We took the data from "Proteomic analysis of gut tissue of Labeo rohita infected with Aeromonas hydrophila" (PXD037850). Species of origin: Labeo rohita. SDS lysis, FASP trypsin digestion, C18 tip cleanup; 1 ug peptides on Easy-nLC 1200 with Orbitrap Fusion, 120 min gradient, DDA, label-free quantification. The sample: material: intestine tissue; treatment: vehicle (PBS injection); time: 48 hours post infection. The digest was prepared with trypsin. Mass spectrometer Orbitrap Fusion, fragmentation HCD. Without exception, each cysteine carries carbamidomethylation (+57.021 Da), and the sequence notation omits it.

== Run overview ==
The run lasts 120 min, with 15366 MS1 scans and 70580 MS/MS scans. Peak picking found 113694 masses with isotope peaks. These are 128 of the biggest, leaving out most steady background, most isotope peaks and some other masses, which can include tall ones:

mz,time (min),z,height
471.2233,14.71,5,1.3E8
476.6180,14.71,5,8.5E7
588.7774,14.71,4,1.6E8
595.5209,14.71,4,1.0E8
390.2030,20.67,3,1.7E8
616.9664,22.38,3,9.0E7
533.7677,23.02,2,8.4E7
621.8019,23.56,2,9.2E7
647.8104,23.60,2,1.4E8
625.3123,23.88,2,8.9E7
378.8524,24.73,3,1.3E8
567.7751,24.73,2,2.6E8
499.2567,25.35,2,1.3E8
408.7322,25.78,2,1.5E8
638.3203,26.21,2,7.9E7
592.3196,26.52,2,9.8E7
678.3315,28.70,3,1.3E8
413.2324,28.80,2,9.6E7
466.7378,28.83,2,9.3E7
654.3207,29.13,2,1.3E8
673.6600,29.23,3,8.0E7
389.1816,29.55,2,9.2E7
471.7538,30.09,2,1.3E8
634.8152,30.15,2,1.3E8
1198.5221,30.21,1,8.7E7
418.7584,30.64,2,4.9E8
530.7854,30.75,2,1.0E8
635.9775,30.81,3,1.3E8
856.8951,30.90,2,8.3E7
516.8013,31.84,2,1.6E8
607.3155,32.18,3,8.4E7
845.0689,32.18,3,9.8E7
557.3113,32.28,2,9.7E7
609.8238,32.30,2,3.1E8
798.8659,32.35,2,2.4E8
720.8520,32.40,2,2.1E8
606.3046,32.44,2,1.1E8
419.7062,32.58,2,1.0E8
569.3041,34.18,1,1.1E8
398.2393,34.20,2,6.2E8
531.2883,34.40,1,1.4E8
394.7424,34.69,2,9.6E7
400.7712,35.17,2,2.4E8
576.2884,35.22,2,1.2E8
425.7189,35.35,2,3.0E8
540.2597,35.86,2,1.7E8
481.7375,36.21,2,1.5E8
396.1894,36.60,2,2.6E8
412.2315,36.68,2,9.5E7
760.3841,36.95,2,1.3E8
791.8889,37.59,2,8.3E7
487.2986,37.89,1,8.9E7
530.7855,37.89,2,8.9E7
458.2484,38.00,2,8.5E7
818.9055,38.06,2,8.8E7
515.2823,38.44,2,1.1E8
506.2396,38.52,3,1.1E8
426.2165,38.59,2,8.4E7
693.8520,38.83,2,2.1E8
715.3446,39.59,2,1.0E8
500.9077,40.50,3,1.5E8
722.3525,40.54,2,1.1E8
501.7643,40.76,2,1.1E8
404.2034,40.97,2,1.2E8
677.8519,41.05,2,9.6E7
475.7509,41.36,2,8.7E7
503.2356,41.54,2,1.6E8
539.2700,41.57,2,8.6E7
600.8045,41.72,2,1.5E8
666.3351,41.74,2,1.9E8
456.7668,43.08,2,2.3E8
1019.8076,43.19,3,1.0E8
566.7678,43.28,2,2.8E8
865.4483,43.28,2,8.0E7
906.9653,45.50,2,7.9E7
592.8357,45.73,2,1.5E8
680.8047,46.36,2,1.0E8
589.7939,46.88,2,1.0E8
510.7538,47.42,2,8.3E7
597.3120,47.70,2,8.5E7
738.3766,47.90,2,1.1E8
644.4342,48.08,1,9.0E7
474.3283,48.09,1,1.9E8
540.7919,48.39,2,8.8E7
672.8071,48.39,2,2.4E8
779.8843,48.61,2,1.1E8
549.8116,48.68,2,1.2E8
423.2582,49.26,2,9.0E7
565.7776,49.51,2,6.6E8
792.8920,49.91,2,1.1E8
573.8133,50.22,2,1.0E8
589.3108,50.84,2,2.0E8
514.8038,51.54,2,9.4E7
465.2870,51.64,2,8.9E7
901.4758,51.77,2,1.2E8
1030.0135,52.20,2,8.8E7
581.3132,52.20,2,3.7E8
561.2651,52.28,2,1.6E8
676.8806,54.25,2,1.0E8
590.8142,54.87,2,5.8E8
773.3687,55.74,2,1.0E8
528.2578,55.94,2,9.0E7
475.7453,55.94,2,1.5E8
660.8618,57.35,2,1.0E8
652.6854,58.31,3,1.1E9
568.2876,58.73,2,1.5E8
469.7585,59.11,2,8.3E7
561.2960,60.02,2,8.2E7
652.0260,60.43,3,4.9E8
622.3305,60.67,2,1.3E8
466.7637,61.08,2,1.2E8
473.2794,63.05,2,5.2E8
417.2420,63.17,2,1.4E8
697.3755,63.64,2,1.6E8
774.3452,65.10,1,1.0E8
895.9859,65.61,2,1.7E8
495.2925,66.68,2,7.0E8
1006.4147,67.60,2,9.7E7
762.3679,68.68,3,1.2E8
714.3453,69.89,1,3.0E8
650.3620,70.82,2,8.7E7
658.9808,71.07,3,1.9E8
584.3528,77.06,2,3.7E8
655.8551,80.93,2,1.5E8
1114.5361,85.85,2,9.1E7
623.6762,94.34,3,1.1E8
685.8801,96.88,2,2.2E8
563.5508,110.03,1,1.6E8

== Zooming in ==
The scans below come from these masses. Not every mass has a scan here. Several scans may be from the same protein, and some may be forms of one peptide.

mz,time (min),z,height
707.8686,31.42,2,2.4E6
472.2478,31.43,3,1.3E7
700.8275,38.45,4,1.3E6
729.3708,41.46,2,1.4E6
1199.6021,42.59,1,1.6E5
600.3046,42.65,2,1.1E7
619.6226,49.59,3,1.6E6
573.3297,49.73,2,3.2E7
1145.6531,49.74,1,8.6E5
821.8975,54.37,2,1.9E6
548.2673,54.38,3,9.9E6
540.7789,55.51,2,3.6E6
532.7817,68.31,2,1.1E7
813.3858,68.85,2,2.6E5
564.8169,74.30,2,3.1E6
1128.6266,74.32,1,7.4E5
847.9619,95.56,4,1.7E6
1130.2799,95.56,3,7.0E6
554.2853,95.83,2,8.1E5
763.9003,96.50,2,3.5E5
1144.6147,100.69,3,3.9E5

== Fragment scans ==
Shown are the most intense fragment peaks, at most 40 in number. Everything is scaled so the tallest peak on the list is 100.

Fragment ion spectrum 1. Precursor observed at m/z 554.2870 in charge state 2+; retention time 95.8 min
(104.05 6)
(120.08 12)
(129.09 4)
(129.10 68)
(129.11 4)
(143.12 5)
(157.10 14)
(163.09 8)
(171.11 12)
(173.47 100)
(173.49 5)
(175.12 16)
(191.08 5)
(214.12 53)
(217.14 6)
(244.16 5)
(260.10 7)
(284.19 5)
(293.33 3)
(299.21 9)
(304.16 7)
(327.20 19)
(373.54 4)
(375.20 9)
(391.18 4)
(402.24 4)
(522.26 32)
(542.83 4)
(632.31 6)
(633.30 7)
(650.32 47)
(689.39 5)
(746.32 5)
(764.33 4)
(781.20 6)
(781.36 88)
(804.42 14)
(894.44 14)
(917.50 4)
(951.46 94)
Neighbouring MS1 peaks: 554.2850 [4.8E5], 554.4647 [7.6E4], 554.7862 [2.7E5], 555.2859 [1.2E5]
Possible identities: {"[Carbamyl]-IGLMQFAER": "85%"}
From: Collagen alpha-3(VI) chain-like protein (ROHU_018803, A0A498NB91)
Annotated peaks:
ion	m/z
imm. M	104.05
imm. F	120.08
a1	129.10
imm. R	129.11
int GL-CO	143.12
b1	157.10
int GL	171.11
y1	175.12
b2	214.12
int MQ	260.10
a3	299.21
y2	304.16
b3	327.20
y3	375.20
y6²⁺	391.18
y4	522.26
y5-H2O	632.31
y5-NH3	633.30
y5	650.32
y6-NH3	764.33
y6	781.36
y7	894.44
y8	951.46

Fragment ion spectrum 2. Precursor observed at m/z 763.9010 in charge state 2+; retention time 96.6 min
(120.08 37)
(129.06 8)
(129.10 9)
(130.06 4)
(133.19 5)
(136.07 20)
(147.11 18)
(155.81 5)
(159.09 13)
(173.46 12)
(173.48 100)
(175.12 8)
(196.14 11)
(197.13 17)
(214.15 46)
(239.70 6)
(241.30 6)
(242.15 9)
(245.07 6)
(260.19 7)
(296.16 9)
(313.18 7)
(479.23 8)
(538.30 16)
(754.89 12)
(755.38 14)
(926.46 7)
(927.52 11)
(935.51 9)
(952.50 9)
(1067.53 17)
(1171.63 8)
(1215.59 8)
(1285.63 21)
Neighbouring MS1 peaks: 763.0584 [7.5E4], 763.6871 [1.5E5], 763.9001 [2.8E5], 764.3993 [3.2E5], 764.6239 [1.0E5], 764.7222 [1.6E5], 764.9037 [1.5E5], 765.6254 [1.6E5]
Possible identities: {"QIAFDDSLVFMLK": "99%"}
From: Collagen alpha-3(VI) chain-like protein (ROHU_018803, A0A498NB91)
Annotated peaks:
ion	m/z
imm. F	120.08
y1-H2O	129.10
y1	147.11
a2	214.15
b2	242.15
y2	260.19
b3-NH3	296.16
b3	313.18
y4	538.30
p-H2O²⁺	754.89
p-NH3²⁺	755.38
y8	952.50
y9	1067.53
y11	1285.63

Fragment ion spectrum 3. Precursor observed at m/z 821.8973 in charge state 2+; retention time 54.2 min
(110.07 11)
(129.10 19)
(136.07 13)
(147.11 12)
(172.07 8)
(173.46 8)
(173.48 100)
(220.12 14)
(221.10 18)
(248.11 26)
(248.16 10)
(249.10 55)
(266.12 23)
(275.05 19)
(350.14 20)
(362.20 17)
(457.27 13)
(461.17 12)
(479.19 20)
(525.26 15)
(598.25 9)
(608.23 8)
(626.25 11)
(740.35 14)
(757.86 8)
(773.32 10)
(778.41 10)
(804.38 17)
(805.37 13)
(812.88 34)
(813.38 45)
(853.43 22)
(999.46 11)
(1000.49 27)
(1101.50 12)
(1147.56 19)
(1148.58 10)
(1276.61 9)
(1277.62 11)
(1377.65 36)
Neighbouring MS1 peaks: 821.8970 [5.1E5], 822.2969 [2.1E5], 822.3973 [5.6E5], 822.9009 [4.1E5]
Possible identities: {"QHTEFFLNTYNTK": "99%"}
From: Collagen alpha-3(VI) chain-like protein (ROHU_018803, A0A498NB91)
Annotated peaks:
ion	m/z
imm. H	110.07
y1-H2O	129.10
imm. Y	136.07
y1	147.11
b2-H2O	248.11
y2	248.16
b2-NH3	249.10
b2	266.12
b3-NH3	350.14
y3	362.20
b4-NH3	479.19
y4	525.26
b5-NH3	626.25
y6	740.35
y12²⁺	757.86
b6-NH3	773.32
p-H2O²⁺	812.88
p-NH3²⁺	813.38
y7	853.43
b8-H2O	999.46
b9-NH3	1101.50
y9	1147.56
y10	1276.61
y10 13C	1277.62
y11	1377.65

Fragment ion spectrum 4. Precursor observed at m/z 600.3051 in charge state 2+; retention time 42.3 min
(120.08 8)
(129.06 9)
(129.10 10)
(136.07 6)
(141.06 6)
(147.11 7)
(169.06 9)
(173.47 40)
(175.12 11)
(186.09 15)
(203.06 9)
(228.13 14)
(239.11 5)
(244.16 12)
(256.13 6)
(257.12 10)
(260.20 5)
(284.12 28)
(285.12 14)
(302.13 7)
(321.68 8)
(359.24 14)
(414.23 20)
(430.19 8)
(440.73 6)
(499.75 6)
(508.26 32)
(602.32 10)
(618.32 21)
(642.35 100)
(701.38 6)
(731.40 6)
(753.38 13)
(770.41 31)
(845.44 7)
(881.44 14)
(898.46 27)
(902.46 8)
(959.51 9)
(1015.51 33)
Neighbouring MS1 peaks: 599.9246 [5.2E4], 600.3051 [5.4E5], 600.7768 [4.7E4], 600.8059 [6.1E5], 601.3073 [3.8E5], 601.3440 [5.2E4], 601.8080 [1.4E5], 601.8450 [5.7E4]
Possible identities: {"DSVQQPADALR": "99%"}
From: Collagen alpha-3(VI) chain-like protein (ROHU_018803, A0A498NB91)
Annotated peaks:
ion	m/z
y1	175.12
b2	203.06
int VQ	228.13
int QQ	257.12
b3-H2O	284.12
b3	302.13
y6²⁺	321.68
y3	359.24
b4	430.19
y8-H2O²⁺	440.73
y6	642.35
y7-NH3	753.38
y7	770.41
y8-NH3	881.44
y8	898.46

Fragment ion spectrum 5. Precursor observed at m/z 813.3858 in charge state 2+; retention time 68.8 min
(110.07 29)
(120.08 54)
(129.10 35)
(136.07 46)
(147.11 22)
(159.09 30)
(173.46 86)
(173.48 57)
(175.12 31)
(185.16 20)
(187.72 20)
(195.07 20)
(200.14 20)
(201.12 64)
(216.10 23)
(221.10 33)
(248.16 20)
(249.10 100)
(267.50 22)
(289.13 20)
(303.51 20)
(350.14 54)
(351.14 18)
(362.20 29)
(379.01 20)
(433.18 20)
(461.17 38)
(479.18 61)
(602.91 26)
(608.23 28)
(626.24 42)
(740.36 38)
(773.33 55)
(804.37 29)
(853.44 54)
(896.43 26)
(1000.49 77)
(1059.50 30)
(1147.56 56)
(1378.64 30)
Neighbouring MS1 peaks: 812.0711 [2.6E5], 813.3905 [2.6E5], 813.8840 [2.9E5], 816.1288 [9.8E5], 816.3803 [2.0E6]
Compared with scan 3, this peptide measures about 17.02 Da lighter. The peaks in common include scan 3's y1, y2, y3, y6, y7 and y9. Moved by the same mass: that scan's b2 to 249.10.
Possible identities: {"[Gln->pyro-Glu]-QHTEFFLNTYNTK": "99%"}
From: Collagen alpha-3(VI) chain-like protein (ROHU_018803, A0A498NB91)
Annotated peaks:
ion	m/z
imm. H	110.07
imm. F	120.08
y1-H2O	129.10
imm. Y	136.07
y1	147.11
int NT	216.10
a2	221.10
y2	248.16
b2	249.10
b3	350.14
y3	362.20
b4-H2O	461.17
b4	479.18
b5-H2O	608.23
b5	626.24
y6	740.36
b6	773.33
p-H2O²⁺	804.37
y7	853.44
y8	1000.49
y9	1147.56

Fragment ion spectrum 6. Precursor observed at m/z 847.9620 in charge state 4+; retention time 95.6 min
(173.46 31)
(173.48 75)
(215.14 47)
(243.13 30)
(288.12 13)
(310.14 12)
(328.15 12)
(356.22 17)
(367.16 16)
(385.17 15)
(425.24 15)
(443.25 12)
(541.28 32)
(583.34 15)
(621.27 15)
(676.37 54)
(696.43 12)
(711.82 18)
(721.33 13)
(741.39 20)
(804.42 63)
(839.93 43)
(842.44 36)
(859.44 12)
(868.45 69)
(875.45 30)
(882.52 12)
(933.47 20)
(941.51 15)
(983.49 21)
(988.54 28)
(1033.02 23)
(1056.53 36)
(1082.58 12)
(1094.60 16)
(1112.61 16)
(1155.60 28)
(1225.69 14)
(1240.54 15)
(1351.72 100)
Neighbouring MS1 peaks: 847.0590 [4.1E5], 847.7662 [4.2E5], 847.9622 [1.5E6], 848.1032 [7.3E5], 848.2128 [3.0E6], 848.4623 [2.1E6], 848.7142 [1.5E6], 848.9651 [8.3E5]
Possible identities: {"EIISPLTTLSGIVVTEGPTEPVVDVTTVHTQR": "99%"}
From: Collagen alpha-3(VI) chain-like protein (ROHU_018803, A0A498NB91)
Annotated peaks:
ion	m/z
a2	215.14
b2	243.13
int TEG	288.12
int PTE-H2O	310.14
int PTE	328.15
b3	356.22
int TEGP	385.17
b4-H2O	425.24
b4	443.25
y4	541.28
y12²⁺	676.37
y6	741.39
y15²⁺	839.93
y7	842.44
y16-H2O²⁺	859.44
y16²⁺	868.45
y8	941.51
y18²⁺	983.49
y19²⁺	1033.02
y9	1056.53
b11-H2O	1094.60
b11	1112.61
y10	1155.60
b12	1225.69
y12	1351.72
Likely co-fragmented peptide: DAGLSDHLSGSEAVTLLAPLNDAFK (3+, m/z 847.77): y7 804.42, y8 875.45, y9 988.54, b13 1240.54

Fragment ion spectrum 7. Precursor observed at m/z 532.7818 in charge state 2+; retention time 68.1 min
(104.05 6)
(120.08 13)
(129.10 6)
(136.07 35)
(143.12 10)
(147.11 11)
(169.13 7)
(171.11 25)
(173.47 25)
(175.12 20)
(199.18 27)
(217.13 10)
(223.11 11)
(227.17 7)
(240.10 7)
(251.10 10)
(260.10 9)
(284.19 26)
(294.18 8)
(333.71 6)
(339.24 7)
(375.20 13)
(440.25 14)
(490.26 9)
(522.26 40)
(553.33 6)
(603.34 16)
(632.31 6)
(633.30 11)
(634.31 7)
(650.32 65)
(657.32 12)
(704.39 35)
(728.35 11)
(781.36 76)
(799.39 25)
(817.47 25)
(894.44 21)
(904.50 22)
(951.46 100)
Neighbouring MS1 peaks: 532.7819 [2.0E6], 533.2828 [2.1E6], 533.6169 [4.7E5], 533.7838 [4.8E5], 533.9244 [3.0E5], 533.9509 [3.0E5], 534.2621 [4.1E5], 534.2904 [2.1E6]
Relative to scan 1, this peptide measures about 43.01 Da lighter. Recurring here: scan 1's y1, y3, y4, y5, y6, y7 and y8. Shifted by that mass: scan 1's b2 to 171.11, b3 to 284.19.
Possible identities: {"IGLMQFAER": "99%"}
From: Collagen alpha-3(VI) chain-like protein (ROHU_018803, A0A498NB91)
Annotated peaks:
ion	m/z
imm. M	104.05
imm. F	120.08
a2	143.12
b2	171.11
y1	175.12
int MQ	260.10
b3	284.19
y3	375.20
y4	522.26
y5-H2O	632.31
y5-NH3	633.30
y5	650.32
y6	781.36
y7	894.44
y8	951.46

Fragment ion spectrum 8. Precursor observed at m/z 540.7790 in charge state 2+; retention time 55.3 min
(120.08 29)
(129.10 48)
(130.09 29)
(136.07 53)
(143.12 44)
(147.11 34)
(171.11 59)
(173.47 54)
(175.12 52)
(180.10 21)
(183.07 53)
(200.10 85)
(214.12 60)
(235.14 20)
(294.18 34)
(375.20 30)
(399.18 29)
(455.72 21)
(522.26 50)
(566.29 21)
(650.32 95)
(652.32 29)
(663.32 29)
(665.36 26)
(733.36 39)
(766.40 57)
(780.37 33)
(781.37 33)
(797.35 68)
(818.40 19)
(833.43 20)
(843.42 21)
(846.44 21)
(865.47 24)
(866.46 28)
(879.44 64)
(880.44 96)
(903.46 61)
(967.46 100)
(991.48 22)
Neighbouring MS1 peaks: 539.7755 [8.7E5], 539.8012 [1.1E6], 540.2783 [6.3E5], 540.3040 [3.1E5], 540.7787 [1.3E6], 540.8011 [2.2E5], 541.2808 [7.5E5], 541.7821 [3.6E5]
Relative to scan 7, this peptide measures about 15.99 Da heavier. The peaks in common include scan 7's b2, y1, y3, y4 and y5. Moved by the same mass: scan 7's y6 to 797.35, y8 to 967.46.
Possible identities: {"IGLM[Oxidation]QFAER": "99%"}
From: Collagen alpha-3(VI) chain-like protein (ROHU_018803, A0A498NB91)
Annotated peaks:
ion	m/z
imm. F	120.08
a2	143.12
b2	171.11
y1	175.12
y3	375.20
y6²⁺	399.18
y7²⁺	455.72
y4	522.26
y5	650.32
y6-CH4SO	733.36
y6	797.35
y7-CH4SO	846.44
y8-CH4SO	903.46
y8	967.46
Likely co-fragmented peptide: VNVTVDYIR (2+, m/z 539.80): b2 214.12, y4 566.29, y5 665.36, y6 766.40, y7 865.47

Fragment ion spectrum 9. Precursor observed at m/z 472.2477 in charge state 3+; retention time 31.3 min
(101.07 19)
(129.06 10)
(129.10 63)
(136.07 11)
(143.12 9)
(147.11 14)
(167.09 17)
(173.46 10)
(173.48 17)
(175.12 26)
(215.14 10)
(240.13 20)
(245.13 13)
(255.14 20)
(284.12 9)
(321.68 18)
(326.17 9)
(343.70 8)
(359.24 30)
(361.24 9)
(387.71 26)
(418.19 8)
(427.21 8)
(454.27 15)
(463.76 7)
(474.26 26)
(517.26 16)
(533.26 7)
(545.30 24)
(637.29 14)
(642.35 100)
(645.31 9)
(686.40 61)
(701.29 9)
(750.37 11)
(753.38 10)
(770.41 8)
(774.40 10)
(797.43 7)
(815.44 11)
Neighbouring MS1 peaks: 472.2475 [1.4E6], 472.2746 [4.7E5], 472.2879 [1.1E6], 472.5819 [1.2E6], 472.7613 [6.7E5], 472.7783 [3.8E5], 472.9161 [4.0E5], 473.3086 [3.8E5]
Against scan 4, this peptide measures about 215.13 Da heavier. Shared peaks include scan 4's y1, y3, y6, y6²⁺ and y7. Shifted by that mass: scan 4's b2 to 418.19 (b4 here), b3 to 517.26 (b5 here), b4 to 645.31 (b6 here).
Possible identities: {"SKDSVQQPADALR": "99%"}
From: Collagen alpha-3(VI) chain-like protein (ROHU_018803, A0A498NB91)
Annotated peaks:
ion	m/z
imm. Q	101.07
y1	175.12
int PAD	284.12
y6²⁺	321.68
y3	359.24
b4	418.19
y4	474.26
b5	517.26
y5	545.30
y6	642.35
b6	645.31
y7-NH3	753.38
y7	770.41

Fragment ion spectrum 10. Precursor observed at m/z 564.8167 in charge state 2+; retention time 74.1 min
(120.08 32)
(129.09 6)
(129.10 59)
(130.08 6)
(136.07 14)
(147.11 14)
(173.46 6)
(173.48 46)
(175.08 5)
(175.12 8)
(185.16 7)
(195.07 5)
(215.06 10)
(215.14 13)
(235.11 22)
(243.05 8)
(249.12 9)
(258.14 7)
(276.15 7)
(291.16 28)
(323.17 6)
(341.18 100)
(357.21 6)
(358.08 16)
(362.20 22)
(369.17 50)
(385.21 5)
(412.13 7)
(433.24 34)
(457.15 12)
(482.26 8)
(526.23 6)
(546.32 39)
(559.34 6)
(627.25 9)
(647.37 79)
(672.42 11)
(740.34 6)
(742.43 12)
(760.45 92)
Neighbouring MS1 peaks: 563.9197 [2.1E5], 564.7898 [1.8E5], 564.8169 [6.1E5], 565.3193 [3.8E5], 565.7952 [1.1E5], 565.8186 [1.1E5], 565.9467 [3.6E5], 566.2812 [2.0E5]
Possible identities: {"[Gln->pyro-Glu]-QTGVLTLAAGSK": "99%"}
From: Collagen alpha-3(VI) chain-like protein (ROHU_018803, A0A498NB91)
Annotated peaks:
ion	m/z
y1-H2O	129.10
y1-NH3	130.08
y1	147.11
b2-H2O	195.07
int LT	215.14
int TGV	258.14
y3	291.16
a4	341.18
y4	362.20
b4	369.17
y5	433.24
b5	482.26
y6	546.32
y7	647.37
y8-H2O	742.43
y8	760.45

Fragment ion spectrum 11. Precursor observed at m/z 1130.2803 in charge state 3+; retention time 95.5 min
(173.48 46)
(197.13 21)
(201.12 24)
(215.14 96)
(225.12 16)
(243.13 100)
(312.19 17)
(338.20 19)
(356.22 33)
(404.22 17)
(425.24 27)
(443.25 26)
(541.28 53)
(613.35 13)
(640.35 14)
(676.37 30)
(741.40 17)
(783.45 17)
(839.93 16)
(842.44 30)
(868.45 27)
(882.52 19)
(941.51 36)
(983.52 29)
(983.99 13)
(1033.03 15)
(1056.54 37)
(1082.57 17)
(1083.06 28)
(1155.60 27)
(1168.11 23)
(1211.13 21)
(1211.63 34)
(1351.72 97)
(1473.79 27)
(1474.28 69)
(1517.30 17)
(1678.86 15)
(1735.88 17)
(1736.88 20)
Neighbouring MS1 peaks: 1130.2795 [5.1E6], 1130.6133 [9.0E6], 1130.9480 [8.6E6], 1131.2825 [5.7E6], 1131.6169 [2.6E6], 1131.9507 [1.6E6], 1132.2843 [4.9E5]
The same neutral mass as scan 6, at another charge and at about the same time. The peaks in common include scan 6's y8, y9, y10, y12, y12²⁺, y15²⁺, y16²⁺ and y19²⁺.
Possible identities: {"EIISPLTTLSGIVVTEGPTEPVVDVTTVHTQR": "99%"}
From: Collagen alpha-3(VI) chain-like protein (ROHU_018803, A0A498NB91)
Annotated peaks:
ion	m/z
int PV	197.13
int IS	201.12
a2	215.14
b2-H2O	225.12
b2	243.13
int PLT	312.19
b3-H2O	338.20
b3	356.22
y3	404.22
b4-H2O	425.24
b4	443.25
y4	541.28
int PLTTLS	613.35
y5	640.35
y12²⁺	676.37
y6	741.40
y15²⁺	839.93
y7	842.44
y16²⁺	868.45
y8	941.51
y19²⁺	1033.03
y9	1056.54
y10	1155.60
y23²⁺	1211.13
y23²⁺ 13C	1211.63
y12	1351.72
y28²⁺	1473.79
y28²⁺ 13C	1474.28
y29²⁺	1517.30
y15	1678.86
y16	1735.88
y16 13C	1736.88

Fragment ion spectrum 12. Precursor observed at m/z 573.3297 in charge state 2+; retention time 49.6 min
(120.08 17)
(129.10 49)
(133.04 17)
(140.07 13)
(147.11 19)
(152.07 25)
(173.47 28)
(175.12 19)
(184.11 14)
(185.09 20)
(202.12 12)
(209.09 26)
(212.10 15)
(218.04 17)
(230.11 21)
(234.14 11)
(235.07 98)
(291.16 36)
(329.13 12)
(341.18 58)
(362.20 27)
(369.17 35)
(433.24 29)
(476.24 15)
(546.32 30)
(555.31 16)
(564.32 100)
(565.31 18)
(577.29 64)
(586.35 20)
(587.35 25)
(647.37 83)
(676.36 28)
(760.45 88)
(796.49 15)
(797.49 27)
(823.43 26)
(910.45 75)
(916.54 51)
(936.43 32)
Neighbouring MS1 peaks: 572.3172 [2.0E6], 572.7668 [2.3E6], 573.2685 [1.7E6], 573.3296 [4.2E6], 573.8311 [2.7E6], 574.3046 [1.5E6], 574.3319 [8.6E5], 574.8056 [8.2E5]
Relative to scan 10, the neutral mass is about 17.03 Da heavier. Recurring here: scan 10's y1, y3, y4, y5, y6, y7 and y8.
Possible identities: {"QTGVLTLAAGSK": "99%"}
From: Collagen alpha-3(VI) chain-like protein (ROHU_018803, A0A498NB91)
Annotated peaks:
ion	m/z
y1-H2O	129.10
y1	147.11
a2	202.12
b2-H2O	212.10
b2	230.11
y2	234.14
y3	291.16
y4	362.20
b4-NH3	369.17
y5	433.24
y6	546.32
p-H2O²⁺	564.32
y7	647.37
y8	760.45
y10	916.54

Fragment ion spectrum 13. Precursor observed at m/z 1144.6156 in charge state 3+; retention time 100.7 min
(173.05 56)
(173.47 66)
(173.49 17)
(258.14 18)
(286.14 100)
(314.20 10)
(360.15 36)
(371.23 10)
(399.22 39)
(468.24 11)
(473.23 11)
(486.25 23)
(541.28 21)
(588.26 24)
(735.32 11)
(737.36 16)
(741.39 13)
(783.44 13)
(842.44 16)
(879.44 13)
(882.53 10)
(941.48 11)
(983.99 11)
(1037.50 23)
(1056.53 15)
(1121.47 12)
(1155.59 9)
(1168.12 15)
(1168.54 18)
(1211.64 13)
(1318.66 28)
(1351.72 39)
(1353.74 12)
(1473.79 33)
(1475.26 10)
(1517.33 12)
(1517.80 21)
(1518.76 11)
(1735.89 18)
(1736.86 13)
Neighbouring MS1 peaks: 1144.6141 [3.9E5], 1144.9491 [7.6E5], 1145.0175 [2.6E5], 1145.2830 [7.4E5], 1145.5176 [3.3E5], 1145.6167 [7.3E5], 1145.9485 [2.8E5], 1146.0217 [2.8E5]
Possible identities: {"[Carbamyl]-EIISPLTTLSGIVVTEGPTEPVVDVTTVHTQR": "40%"}
From: Collagen alpha-3(VI) chain-like protein (ROHU_018803, A0A498NB91), if the peptide is right
Annotated peaks:
ion	m/z
b1	173.05
a2	258.14
b2	286.14
int IIS	314.20
a3	371.23
b3	399.22
b4-H2O	468.24
b4	486.25
y4	541.28
y6	741.39
y7	842.44
y9	1056.53
y10	1155.59
y12	1351.72
y28²⁺	1473.79
y16	1735.89

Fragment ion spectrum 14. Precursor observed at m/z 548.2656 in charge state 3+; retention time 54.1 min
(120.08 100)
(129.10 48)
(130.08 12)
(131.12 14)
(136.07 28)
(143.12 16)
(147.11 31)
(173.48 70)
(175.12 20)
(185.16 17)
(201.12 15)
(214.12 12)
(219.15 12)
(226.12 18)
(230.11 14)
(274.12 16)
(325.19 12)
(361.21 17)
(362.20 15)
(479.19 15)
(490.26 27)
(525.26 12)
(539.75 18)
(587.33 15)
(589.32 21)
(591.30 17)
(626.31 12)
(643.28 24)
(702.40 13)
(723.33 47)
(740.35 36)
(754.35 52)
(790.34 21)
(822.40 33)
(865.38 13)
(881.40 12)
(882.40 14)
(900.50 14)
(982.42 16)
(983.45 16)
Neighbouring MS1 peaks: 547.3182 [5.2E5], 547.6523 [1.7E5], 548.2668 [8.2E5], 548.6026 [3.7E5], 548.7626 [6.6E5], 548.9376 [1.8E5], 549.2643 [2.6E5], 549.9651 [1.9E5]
Same neutral mass as scan 3, at another charge and at about the same time. Shared peaks include that scan's y1, y3, y4 and y6.
Possible identities: {"QHTEFFLNTYNTK": "99%"}
From: Collagen alpha-3(VI) chain-like protein (ROHU_018803, A0A498NB91)
Annotated peaks:
ion	m/z
imm. F	120.08
y1-H2O	129.10
y1-NH3	130.08
imm. Y	136.07
y1	147.11
y3	362.20
b4-NH3	479.19
y4	525.26
y5	626.31
b5	643.28
y6-NH3	723.33
y6	740.35
b6	790.34

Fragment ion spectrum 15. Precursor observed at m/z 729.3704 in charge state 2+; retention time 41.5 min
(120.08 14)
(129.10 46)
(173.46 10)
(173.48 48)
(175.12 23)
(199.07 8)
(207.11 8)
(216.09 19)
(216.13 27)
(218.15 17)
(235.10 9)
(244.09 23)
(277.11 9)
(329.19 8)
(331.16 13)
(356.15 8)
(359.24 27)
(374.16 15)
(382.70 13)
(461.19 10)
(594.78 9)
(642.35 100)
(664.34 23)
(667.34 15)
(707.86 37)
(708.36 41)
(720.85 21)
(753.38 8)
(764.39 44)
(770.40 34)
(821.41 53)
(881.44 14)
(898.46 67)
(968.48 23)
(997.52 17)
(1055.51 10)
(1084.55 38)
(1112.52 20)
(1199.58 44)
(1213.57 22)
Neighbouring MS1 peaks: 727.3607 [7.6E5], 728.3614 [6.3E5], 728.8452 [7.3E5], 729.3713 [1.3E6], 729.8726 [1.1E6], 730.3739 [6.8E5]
Against scan 9, the neutral mass is about 43.00 Da heavier. Recurring here: scan 9's y1, y3, y6 and y7. Shifted by that mass: that scan's b4 to 461.19.
Possible identities: {"[Carbamyl]-SKDSVQQPADALR": "85%"}
From: Collagen alpha-3(VI) chain-like protein (ROHU_018803, A0A498NB91)
Annotated peaks:
ion	m/z
y1	175.12
int KDS	331.16
b3-H2O	356.15
y3	359.24
b3	374.16
b4	461.19
y6	642.35
y12²⁺	664.34
p-NH3²⁺	720.85
y7-NH3	753.38
y7	770.40
y8-NH3	881.44
y8	898.46
y9	997.52
y10	1084.55
y11	1199.58

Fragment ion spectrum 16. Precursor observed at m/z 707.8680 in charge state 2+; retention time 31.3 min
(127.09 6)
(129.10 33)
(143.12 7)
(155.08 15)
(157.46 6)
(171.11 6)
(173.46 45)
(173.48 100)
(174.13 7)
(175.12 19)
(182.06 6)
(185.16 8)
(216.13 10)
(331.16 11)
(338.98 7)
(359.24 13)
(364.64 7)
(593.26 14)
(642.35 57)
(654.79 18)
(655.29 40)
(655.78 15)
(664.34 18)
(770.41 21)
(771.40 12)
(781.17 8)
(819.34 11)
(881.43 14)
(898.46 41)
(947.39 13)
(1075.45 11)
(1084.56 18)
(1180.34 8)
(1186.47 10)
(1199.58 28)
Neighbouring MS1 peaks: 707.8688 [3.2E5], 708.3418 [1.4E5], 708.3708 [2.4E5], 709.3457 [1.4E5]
The same neutral mass as scan 9, at another charge and at about the same time. Shared peaks include that scan's y1, y3, y6 and y7.
Possible identities: {"SKDSVQQPADALR": "99%"}
From: Collagen alpha-3(VI) chain-like protein (ROHU_018803, A0A498NB91)
Annotated peaks:
ion	m/z
y1	175.12
b2	216.13
b3	331.16
y3	359.24
y6	642.35
y12²⁺	664.34
y7	770.41
y8-NH3	881.43
y8	898.46
y10	1084.56
y11	1199.58

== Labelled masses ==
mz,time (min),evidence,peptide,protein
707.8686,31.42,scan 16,SKDSVQQPADALR,Collagen alpha-3(VI) chain-like protein (A0A498NB91)
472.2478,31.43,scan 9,SKDSVQQPADALR,Collagen alpha-3(VI) chain-like protein (A0A498NB91)
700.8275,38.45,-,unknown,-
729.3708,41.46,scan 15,[Carbamyl]-SKDSVQQPADALR,Collagen alpha-3(VI) chain-like protein (A0A498NB91)
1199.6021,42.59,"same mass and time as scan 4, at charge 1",DSVQQPADALR,Collagen alpha-3(VI) chain-like protein (A0A498NB91)
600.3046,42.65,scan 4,DSVQQPADALR,Collagen alpha-3(VI) chain-like protein (A0A498NB91)
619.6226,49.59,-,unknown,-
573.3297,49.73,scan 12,QTGVLTLAAGSK,Collagen alpha-3(VI) chain-like protein (A0A498NB91)
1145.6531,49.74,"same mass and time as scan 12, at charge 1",QTGVLTLAAGSK,Collagen alpha-3(VI) chain-like protein (A0A498NB91)
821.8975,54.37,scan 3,QHTEFFLNTYNTK,Collagen alpha-3(VI) chain-like protein (A0A498NB91)
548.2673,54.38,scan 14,QHTEFFLNTYNTK,Collagen alpha-3(VI) chain-like protein (A0A498NB91)
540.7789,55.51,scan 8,IGLM[Oxidation]QFAER,Collagen alpha-3(VI) chain-like protein (A0A498NB91)
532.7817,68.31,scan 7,IGLMQFAER,Collagen alpha-3(VI) chain-like protein (A0A498NB91)
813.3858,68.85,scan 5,[Gln->pyro-Glu]-QHTEFFLNTYNTK,Collagen alpha-3(VI) chain-like protein (A0A498NB91)
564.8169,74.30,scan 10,[Gln->pyro-Glu]-QTGVLTLAAGSK,Collagen alpha-3(VI) chain-like protein (A0A498NB91)
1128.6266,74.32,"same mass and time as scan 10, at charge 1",[Gln->pyro-Glu]-QTGVLTLAAGSK,Collagen alpha-3(VI) chain-like protein (A0A498NB91)
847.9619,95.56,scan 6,EIISPLTTLSGIVVTEGPTEPVVDVTTVHTQR,Collagen alpha-3(VI) chain-like protein (A0A498NB91)
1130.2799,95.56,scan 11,EIISPLTTLSGIVVTEGPTEPVVDVTTVHTQR,Collagen alpha-3(VI) chain-like protein (A0A498NB91)
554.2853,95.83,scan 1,[Carbamyl]-IGLMQFAER,Collagen alpha-3(VI) chain-like protein (A0A498NB91)
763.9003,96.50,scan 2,QIAFDDSLVFMLK,Collagen alpha-3(VI) chain-like protein (A0A498NB91)
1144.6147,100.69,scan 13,[Carbamyl]-EIISPLTTLSGIVVTEGPTEPVVDVTTVHTQR (only a guess),"Collagen alpha-3(VI) chain-like protein (A0A498NB91), if the peptide is right"

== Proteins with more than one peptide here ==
- Scans 1, 2, 3, 4, 5, 6, 7, 8, 9, 10, 11, 12, 14, 15 and 16: 7 peptides of Collagen alpha-3(VI) chain-like protein (ROHU_018803, A0A498NB91). These scans cover residues 348-372, 381-393, 404-435 and 477-498 of its 4941 residues. Scan 13 may belong here too.